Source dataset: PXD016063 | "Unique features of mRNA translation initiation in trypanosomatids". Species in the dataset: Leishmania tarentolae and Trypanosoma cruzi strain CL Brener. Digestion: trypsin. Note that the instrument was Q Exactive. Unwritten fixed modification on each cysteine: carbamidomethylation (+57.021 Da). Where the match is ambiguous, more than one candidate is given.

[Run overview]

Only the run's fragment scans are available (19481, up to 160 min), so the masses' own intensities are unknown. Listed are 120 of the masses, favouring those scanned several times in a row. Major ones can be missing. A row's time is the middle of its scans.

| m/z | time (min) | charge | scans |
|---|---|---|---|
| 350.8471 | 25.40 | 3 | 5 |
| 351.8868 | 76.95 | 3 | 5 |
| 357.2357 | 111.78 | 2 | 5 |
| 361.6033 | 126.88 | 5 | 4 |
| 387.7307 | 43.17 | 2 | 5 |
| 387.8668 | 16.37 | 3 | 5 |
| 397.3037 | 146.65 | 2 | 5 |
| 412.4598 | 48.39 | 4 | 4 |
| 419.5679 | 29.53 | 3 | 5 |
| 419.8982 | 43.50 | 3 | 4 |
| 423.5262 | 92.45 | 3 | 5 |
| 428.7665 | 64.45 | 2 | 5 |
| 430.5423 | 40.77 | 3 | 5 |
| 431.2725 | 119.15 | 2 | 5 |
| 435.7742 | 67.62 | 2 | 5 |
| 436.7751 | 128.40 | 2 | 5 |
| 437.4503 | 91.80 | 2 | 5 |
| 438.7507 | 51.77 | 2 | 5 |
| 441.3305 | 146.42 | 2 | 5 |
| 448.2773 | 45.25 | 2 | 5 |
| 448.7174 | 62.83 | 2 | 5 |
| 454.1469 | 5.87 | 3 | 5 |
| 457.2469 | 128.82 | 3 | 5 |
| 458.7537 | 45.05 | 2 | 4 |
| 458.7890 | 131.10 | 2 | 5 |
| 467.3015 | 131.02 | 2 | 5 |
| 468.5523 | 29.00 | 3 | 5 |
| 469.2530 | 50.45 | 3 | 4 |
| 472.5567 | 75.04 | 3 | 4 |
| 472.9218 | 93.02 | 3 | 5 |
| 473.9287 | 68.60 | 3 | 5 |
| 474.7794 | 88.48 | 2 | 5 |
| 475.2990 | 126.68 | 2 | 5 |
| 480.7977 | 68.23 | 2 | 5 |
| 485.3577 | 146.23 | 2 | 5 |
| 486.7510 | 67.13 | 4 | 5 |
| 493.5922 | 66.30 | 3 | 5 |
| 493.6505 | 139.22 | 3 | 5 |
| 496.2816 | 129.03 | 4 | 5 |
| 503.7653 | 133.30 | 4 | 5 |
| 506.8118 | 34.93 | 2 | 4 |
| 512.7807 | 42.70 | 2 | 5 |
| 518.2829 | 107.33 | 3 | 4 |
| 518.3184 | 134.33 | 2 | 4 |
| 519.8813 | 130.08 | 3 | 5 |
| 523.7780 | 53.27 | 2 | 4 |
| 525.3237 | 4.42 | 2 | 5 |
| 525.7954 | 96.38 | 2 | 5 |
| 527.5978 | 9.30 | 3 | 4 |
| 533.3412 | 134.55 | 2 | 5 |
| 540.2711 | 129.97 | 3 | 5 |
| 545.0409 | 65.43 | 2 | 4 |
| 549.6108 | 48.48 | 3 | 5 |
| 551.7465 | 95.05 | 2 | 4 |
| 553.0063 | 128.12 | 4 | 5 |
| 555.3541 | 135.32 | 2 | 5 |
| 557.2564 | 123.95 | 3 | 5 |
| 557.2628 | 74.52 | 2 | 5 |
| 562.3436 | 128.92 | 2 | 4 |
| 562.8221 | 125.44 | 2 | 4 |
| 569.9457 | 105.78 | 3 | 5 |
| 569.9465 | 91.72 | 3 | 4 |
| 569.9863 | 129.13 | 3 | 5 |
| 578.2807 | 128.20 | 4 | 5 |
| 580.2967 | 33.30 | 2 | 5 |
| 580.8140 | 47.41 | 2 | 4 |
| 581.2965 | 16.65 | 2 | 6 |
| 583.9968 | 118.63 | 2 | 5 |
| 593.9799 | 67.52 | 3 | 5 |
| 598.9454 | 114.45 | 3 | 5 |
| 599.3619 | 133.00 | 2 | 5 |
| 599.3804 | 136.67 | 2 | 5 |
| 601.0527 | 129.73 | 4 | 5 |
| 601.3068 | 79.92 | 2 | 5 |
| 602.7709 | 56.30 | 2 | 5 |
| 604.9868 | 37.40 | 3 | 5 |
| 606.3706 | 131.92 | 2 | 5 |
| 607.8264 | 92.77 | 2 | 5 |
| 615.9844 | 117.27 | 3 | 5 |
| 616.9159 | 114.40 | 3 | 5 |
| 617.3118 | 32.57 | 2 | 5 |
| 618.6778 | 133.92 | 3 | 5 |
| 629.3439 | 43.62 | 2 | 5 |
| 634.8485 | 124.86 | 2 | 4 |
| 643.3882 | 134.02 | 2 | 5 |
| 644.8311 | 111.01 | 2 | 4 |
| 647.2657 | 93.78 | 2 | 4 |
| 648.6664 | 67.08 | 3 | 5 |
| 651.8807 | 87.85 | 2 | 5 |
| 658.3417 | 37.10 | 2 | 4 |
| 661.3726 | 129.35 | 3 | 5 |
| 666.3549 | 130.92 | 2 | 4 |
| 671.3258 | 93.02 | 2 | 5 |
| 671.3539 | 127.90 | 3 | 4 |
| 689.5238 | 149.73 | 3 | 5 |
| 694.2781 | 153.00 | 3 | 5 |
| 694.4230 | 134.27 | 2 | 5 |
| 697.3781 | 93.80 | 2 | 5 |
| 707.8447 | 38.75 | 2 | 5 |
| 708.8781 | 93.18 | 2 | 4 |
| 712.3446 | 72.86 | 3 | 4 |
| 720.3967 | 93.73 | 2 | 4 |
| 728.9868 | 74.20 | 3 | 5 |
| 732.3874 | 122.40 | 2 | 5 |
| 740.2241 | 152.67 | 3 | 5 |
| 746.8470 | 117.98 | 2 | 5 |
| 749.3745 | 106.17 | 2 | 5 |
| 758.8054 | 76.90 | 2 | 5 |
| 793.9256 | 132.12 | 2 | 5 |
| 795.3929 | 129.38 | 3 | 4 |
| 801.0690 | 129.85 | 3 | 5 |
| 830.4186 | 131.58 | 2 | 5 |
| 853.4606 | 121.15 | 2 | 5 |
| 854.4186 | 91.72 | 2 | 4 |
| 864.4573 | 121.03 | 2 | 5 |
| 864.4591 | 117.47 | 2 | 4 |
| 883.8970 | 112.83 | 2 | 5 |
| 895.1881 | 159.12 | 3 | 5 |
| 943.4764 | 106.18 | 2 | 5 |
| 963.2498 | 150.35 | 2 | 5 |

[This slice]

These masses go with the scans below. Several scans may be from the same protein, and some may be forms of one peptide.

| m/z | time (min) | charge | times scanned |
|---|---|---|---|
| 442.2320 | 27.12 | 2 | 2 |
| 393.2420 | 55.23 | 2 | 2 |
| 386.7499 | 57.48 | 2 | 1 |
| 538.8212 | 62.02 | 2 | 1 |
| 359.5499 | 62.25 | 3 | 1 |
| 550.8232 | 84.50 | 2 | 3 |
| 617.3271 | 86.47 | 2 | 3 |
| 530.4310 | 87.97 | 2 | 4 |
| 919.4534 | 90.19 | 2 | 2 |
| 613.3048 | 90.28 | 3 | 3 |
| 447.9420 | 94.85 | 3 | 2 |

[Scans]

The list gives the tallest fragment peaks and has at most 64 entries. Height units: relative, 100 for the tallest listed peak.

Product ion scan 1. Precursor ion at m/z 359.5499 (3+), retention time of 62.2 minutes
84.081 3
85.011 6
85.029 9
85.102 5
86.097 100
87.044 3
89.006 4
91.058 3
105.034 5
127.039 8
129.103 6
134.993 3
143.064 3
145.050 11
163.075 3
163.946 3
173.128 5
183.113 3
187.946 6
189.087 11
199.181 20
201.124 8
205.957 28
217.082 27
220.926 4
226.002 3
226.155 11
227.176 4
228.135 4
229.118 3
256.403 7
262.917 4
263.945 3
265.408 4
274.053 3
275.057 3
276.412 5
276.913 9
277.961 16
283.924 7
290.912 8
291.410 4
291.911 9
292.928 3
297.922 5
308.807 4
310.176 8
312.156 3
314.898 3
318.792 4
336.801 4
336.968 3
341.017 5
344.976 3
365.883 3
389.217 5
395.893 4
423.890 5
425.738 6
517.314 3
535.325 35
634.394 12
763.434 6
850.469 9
Peptide: LLSEVPKYK [0.99]
Source protein: 40S ribosomal protein S25 (Tc00.1047053504105.94, Q4DTX6, Trypanosoma cruzi)
Marked peaks: 84.081 = K-NH3 immonium, 86.097 = L/I immonium, 129.103 = y1-H2O, 199.181 = a2, 227.176 = b2, 310.176 = y2, 389.217 = PKY internal, 425.738 = y7(2+), 517.314 = y4-H2O, 535.325 = y4, 634.394 = y5, 763.434 = y6, 850.469 = y7

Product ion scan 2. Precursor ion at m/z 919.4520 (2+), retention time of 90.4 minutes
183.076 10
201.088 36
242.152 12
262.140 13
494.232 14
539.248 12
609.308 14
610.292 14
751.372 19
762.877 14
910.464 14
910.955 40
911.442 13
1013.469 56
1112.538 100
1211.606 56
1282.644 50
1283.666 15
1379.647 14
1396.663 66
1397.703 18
Peptide: EALQNAVVFDKETMDK [0.99]
Source protein: 40S ribosomal protein S25 (Tc00.1047053504105.94, Q4DTX6, Trypanosoma cruzi)
Marked peaks: 183.076 = b2-H2O, 201.088 = b2, 242.152 = LQ internal, 262.140 = y2, 494.232 = y4, 539.248 = b5-NH3, 609.308 = b6-H2O, 610.292 = b6-NH3, 751.372 = y6, 762.877 = y13(2+), 910.464 = prec-H2O(2+), 910.955 = prec-NH3(2+), 1013.469 = y8, 1112.538 = y9, 1211.606 = y10, 1282.644 = y11

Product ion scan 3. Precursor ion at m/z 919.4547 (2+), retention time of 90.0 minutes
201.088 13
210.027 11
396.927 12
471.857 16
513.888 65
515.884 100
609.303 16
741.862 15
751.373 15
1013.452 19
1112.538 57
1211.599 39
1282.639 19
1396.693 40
Same precursor as scan 2 and at about the same time. The peaks in common include scan 2's b2, y6, y8, y9, y10 and y11.
Peptide: EALQNAVVFDKETMDK [0.90]
Source protein: 40S ribosomal protein S25 (Tc00.1047053504105.94, Q4DTX6, Trypanosoma cruzi)
Marked peaks: 201.088 = b2, 609.303 = b6-H2O, 751.373 = y6, 1013.452 = y8, 1112.538 = y9, 1211.599 = y10, 1282.639 = y11, 1396.693 = y12

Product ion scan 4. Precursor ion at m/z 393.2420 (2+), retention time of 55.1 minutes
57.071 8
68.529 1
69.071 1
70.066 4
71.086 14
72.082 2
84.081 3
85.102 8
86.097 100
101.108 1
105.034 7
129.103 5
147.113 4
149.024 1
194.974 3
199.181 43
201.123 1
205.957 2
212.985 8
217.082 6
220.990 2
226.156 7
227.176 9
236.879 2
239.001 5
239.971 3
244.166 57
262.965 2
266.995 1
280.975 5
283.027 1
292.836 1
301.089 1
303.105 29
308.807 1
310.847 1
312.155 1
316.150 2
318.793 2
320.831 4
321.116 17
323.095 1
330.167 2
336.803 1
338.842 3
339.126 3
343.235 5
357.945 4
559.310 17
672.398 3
Relative to scan 1, this peptide measures about 291.16 Da lighter. Shared peaks include scan 1's b2. Moved by the same mass: that scan's y4 to 244.166 (y2 here), y5 to 343.235 (y3 here), y7 to 559.310 (y5 here).
Peptide: LLSEVPK [0.95]
Source protein: 40S ribosomal protein S25 (Tc00.1047053504105.94, Q4DTX6, Trypanosoma cruzi)
Marked peaks: 70.066 = P immonium, 72.082 = V immonium, 84.081 = K-NH3 immonium, 86.097 = L/I immonium, 101.108 = K immonium, 129.103 = y1-H2O, 147.113 = y1, 199.181 = a2, 201.123 = LS internal, 217.082 = SE internal, 226.156 = y2-H2O, 227.176 = b2, 244.166 = y2, 312.155 = LSE-H2O internal, 316.150 = SEV internal, 330.167 = LSE internal, 343.235 = y3, 559.310 = y5, 672.398 = y6

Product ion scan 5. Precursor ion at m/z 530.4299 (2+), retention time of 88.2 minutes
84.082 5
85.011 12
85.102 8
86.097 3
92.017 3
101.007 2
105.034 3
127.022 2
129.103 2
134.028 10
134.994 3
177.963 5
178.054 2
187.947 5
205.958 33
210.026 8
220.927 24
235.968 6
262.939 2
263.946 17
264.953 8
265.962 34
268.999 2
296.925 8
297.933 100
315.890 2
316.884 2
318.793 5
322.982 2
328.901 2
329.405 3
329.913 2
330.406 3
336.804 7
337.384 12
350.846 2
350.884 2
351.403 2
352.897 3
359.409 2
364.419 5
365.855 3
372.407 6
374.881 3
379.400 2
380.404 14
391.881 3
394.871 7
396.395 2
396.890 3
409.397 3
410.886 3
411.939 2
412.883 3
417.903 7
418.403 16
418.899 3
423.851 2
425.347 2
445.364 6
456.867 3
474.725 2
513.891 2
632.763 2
Peptide: none found

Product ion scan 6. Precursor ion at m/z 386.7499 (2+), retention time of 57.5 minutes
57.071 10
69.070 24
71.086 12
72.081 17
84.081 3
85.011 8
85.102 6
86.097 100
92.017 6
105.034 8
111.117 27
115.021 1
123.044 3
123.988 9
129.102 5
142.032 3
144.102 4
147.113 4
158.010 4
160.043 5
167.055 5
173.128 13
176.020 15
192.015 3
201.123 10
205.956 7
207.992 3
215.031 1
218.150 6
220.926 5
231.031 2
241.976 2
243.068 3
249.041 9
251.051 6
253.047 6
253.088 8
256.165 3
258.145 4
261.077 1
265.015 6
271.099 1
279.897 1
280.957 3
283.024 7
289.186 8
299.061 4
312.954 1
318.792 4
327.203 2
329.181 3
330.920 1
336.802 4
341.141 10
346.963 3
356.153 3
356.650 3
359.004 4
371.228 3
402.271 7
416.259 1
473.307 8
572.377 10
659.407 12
Peptide: ISVALAAK [0.99]
Source protein: 40S ribosomal protein S25 (Tc00.1047053504105.94, Q4DTX6, Trypanosoma cruzi)
Marked peaks: 72.081 = V immonium, 84.081 = K-NH3 immonium, 86.097 = L/I immonium, 129.102 = y1-H2O, 147.113 = y1, 173.128 = a2, 201.123 = b2, 218.150 = y2, 256.165 = ALA internal, 258.145 = SVA internal, 289.186 = y3, 327.203 = ALAA internal, 371.228 = b4, 402.271 = y4, 473.307 = y5, 572.377 = y6, 659.407 = y7

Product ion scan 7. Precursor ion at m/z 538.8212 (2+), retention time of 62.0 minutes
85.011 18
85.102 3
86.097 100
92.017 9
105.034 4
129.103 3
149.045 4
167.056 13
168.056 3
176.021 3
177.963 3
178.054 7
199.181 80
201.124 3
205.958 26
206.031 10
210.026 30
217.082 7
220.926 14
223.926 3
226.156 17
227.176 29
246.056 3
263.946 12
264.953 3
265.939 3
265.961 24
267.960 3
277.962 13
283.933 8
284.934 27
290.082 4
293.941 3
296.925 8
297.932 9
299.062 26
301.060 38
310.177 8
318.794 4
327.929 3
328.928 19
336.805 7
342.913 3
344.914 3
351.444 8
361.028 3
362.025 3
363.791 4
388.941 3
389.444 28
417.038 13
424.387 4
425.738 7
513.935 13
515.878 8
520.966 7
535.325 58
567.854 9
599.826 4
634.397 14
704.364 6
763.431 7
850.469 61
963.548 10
Same neutral mass as scan 1, at another charge and at about the same time. Recurring here: that scan's b2, y2, y4, y5, y6, y7 and y7(2+).
Peptide: LLSEVPKYK [0.99]
Source protein: 40S ribosomal protein S25 (Tc00.1047053504105.94, Q4DTX6, Trypanosoma cruzi)
Marked peaks: 86.097 = L/I immonium, 129.103 = y1-H2O, 199.181 = a2, 201.124 = LS internal, 217.082 = SE internal, 226.156 = PK internal, 227.176 = b2, 310.177 = y2, 425.738 = y7(2+), 535.325 = y4, 634.397 = y5, 763.431 = y6, 850.469 = y7, 963.548 = y8

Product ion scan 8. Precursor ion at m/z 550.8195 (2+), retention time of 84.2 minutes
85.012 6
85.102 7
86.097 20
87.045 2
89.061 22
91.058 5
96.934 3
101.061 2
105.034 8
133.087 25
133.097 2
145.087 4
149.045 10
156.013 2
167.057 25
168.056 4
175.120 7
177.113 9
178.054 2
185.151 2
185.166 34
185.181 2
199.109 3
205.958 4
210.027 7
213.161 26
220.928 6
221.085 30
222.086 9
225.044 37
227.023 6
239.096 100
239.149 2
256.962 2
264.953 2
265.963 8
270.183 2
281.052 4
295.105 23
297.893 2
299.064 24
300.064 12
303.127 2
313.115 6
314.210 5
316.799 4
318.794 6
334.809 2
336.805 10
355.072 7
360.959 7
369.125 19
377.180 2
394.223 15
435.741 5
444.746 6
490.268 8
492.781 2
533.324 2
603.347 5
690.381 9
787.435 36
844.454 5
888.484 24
Peptide: VITPSIISDR [0.99]
Source protein: 40S ribosomal protein S25 (Tc00.1047053504105.94, Q4DTX6, Trypanosoma cruzi)
Marked peaks: 86.097 = L/I immonium, 175.120 = y1, 185.166 = a2, 213.161 = b2, 314.210 = b3, 377.180 = y3, 394.223 = y7(2+), 435.741 = y8-H2O(2+), 444.746 = y8(2+), 490.268 = y4, 603.347 = y5, 690.381 = y6, 787.435 = y7, 888.484 = y8

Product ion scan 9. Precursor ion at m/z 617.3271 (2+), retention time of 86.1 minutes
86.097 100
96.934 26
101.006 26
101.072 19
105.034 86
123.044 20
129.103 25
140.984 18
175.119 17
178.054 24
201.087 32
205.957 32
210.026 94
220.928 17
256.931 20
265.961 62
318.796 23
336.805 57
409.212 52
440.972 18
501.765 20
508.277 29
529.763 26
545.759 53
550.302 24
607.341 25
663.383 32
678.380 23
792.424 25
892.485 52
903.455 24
Against scan 2, the neutral mass is about 604.25 Da lighter. The peaks in common include that scan's b2. Moved by the same mass: scan 2's y8 to 409.212 (y3 here), y9 to 508.277 (y4 here), y10 to 607.341 (y5 here), y11 to 678.380 (y6 here).
Peptide: EALQNAVVFDK [0.99]
Source protein: 40S ribosomal protein S25 (Tc00.1047053504105.94, Q4DTX6, Trypanosoma cruzi)
Marked peaks: 86.097 = L/I immonium, 101.072 = Q immonium, 129.103 = y1-H2O, 201.087 = b2, 409.212 = y3, 508.277 = y4, 607.341 = y5, 678.380 = y6, 792.424 = y7, 903.455 = y8-NH3

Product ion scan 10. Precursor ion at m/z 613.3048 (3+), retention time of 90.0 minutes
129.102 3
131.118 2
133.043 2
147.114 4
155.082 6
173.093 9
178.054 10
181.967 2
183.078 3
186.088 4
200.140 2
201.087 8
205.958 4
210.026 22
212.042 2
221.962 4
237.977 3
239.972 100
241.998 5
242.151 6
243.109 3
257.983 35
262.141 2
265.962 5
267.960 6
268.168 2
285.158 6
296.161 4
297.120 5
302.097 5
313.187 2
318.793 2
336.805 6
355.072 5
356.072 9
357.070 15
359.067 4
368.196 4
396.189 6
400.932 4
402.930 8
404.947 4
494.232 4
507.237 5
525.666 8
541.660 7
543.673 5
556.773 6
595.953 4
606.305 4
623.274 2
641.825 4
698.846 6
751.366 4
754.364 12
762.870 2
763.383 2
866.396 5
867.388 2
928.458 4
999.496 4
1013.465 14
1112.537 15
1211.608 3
Same neutral mass as scan 3, in a different charge state and at about the same time. The peaks in common include that scan's b2, y6, y8, y9 and y10.
Peptide: EALQNAVVFDKETMDK [0.99]
Source protein: 40S ribosomal protein S25 (Tc00.1047053504105.94, Q4DTX6, Trypanosoma cruzi)
Marked peaks: 129.102 = y1-H2O, 147.114 = y1, 173.093 = a2, 183.078 = b2-H2O, 201.087 = b2, 262.141 = y2, 285.158 = NAV internal, 296.161 = b3-H2O, 313.187 = ALQ internal, 494.232 = y4, 507.237 = y8(2+), 556.773 = y9(2+), 606.305 = y10(2+), 623.274 = y5, 641.825 = y11(2+), 698.846 = y12(2+), 751.366 = y6, 754.364 = y13-NH3(2+), 762.870 = y13(2+), 866.396 = y7, 1013.465 = y8, 1112.537 = y9, 1211.608 = y10

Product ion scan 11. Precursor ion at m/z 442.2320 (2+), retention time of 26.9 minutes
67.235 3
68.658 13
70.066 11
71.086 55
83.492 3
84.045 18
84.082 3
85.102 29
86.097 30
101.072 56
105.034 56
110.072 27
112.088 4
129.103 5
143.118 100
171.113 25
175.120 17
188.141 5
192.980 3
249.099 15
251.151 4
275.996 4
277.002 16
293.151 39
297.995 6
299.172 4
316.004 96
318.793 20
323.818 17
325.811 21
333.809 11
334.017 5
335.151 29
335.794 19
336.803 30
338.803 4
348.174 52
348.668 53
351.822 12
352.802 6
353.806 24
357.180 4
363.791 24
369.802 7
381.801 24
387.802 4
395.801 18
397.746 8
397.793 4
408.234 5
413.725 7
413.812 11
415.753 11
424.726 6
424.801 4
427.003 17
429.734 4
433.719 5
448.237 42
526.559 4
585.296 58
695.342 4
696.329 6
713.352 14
Peptide: GLQHLCR [0.99]
Source protein: 40S ribosomal protein S25 (Tc00.1047053504105.94, Q4DTX6, Trypanosoma cruzi)
Marked peaks: 84.045 = Q-NH3 immonium, 86.097 = L/I immonium, 101.072 = Q immonium, 110.072 = H immonium, 112.088 = R-NH3 immonium, 143.118 = a2, 171.113 = b2, 175.120 = y1, 293.151 = y4(2+), 299.172 = b3, 335.151 = y2, 348.668 = y5-NH3(2+), 357.180 = y5(2+), 413.725 = y6(2+), 433.719 = prec-NH3(2+), 448.237 = y3, 585.296 = y4, 696.329 = y5-NH3, 713.352 = y5

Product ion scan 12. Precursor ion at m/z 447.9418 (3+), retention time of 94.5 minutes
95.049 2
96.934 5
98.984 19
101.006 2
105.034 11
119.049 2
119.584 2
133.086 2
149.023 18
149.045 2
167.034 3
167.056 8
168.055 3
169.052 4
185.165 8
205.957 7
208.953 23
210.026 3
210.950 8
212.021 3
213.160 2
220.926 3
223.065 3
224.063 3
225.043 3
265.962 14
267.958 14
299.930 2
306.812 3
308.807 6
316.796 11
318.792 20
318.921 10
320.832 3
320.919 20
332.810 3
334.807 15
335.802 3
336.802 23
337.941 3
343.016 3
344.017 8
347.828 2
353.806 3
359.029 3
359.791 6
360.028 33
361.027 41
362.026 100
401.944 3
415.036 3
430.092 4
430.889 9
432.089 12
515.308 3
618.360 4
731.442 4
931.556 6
Relative to scan 8, this peptide measures about 241.18 Da heavier. The peaks in common include that scan's b2. Shifted by that mass: scan 8's y3 to 618.360 (y5 here), y4 to 731.442 (y6 here), y6 to 931.556 (y8 here).
Peptide: VITPSIISDRLK [0.90]
Source protein: 40S ribosomal protein S25 (Tc00.1047053504105.94, Q4DTX6, Trypanosoma cruzi)
Marked peaks: 185.165 = a2, 213.160 = b2, 618.360 = y5, 731.442 = y6, 931.556 = y8

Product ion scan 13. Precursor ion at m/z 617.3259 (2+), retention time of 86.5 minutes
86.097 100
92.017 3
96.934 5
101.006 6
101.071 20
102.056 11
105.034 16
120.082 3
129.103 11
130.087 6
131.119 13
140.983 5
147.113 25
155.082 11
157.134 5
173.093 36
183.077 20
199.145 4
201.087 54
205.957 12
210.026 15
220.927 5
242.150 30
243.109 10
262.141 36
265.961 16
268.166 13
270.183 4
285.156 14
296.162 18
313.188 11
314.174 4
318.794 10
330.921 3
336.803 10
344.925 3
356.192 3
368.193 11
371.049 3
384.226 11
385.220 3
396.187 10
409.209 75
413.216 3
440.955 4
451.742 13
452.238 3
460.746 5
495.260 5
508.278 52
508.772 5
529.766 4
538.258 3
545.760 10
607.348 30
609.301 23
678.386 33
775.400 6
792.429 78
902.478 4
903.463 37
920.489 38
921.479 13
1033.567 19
Same precursor as scan 9 and at about the same time. The peaks in common include scan 9's b2, y3, y4, y5, y6 and y7.
Peptide: EALQNAVVFDK [0.99]
Source protein: 40S ribosomal protein S25 (Tc00.1047053504105.94, Q4DTX6, Trypanosoma cruzi)
Marked peaks: 86.097 = L/I immonium, 101.071 = Q immonium, 102.056 = a1, 120.082 = F immonium, 129.103 = y1-H2O, 130.087 = y1-NH3, 147.113 = y1, 173.093 = a2, 183.077 = b2-H2O, 199.145 = VV internal, 201.087 = b2, 242.150 = LQ internal, 243.109 = QN internal, 262.141 = y2, 270.183 = AVV internal, 285.156 = NAV internal, 296.162 = b3-H2O, 313.188 = ALQ internal, 314.174 = b3, 356.192 = LQN internal, 384.226 = NAVV internal, 409.209 = y3, 413.216 = QNAV internal, 451.742 = y8-H2O(2+), 452.238 = y8-NH3(2+), 460.746 = y8(2+), 508.278 = y4, 508.772 = y9-NH3(2+), 607.348 = y5, 609.301 = b6-H2O, 678.386 = y6, 775.400 = y7-NH3, 792.429 = y7, 902.478 = y8-H2O, 903.463 = y8-NH3, 920.489 = y8, 1033.567 = y9

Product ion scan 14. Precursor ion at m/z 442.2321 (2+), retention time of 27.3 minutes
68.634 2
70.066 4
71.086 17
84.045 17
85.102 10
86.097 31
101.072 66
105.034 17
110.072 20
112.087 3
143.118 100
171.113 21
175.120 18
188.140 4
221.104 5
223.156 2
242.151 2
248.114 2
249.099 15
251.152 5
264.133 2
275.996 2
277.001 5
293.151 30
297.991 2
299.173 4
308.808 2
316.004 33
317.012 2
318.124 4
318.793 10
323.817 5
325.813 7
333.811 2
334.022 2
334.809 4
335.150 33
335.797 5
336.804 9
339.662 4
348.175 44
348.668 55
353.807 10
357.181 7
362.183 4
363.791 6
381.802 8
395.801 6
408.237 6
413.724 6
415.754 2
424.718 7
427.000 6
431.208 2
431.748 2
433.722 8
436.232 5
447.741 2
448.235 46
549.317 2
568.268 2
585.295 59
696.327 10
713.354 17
Same precursor as scan 11 and at about the same time. Shared peaks include scan 11's y1, y2, y3, y4, y4(2+), y5, y5(2+) and y6(2+).
Peptide: GLQHLCR [0.99]
Source protein: 40S ribosomal protein S25 (Tc00.1047053504105.94, Q4DTX6, Trypanosoma cruzi)
Marked peaks: 84.045 = Q-NH3 immonium, 86.097 = L/I immonium, 101.072 = Q immonium, 110.072 = H immonium, 112.087 = R-NH3 immonium, 143.118 = a2, 171.113 = b2, 175.120 = y1, 223.156 = HL-CO internal, 242.151 = LQ internal, 251.152 = HL internal, 293.151 = y4(2+), 299.173 = b3, 318.124 = y2-NH3, 335.150 = y2, 348.668 = y5-NH3(2+), 357.181 = y5(2+), 408.237 = a4, 413.724 = y6(2+), 431.208 = y3-NH3, 433.722 = prec-NH3(2+), 436.232 = b4, 448.235 = y3, 549.317 = b5, 568.268 = y4-NH3, 585.295 = y4, 696.327 = y5-NH3, 713.354 = y5

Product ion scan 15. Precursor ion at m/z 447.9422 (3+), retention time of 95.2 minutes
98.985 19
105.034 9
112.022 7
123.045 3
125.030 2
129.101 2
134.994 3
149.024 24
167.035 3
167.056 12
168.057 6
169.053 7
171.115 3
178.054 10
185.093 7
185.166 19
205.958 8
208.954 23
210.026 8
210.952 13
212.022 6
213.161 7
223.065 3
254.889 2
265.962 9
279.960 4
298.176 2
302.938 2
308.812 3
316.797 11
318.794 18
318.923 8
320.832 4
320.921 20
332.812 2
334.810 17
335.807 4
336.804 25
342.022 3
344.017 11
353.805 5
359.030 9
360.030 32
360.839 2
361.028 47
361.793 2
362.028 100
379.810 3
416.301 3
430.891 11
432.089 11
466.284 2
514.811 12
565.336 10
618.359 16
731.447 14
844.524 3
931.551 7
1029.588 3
Same precursor as scan 12. The peaks in common include that scan's b2, y5, y6 and y8.
Peptide: VITPSIISDRLK [0.90]
Source protein: 40S ribosomal protein S25 (Tc00.1047053504105.94, Q4DTX6, Trypanosoma cruzi)
Marked peaks: 129.101 = y1-H2O, 185.166 = a2, 213.161 = b2, 416.301 = y3, 466.284 = y8(2+), 514.811 = y9(2+), 565.336 = y10(2+), 618.359 = y5, 731.447 = y6, 844.524 = y7, 931.551 = y8

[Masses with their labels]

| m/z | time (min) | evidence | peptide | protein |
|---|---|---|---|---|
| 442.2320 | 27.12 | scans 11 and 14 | GLQHLCR | 40S ribosomal protein S25 (Q4DTX6) |
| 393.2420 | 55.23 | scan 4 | LLSEVPK | 40S ribosomal protein S25 (Q4DTX6) |
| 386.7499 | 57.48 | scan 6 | ISVALAAK | 40S ribosomal protein S25 (Q4DTX6) |
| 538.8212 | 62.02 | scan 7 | LLSEVPKYK | 40S ribosomal protein S25 (Q4DTX6) |
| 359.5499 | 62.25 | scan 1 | LLSEVPKYK | 40S ribosomal protein S25 (Q4DTX6) |
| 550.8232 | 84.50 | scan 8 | VITPSIISDR | 40S ribosomal protein S25 (Q4DTX6) |
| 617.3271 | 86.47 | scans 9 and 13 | EALQNAVVFDK | 40S ribosomal protein S25 (Q4DTX6) |
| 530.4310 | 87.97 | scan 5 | unknown | - |
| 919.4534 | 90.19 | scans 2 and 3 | EALQNAVVFDKETMDK | 40S ribosomal protein S25 (Q4DTX6) |
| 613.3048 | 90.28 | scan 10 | EALQNAVVFDKETMDK | 40S ribosomal protein S25 (Q4DTX6) |
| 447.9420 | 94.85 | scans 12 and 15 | VITPSIISDRLK | 40S ribosomal protein S25 (Q4DTX6) |

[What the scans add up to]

- Scans 1, 2, 3, 4, 6, 7, 8, 9, 10, 11, 12, 13, 14 and 15: 8 peptides of 40S ribosomal protein S25 (Tc00.1047053504105.94, Q4DTX6, Trypanosoma cruzi). These scans cover residues 40-91 of its 110 residues.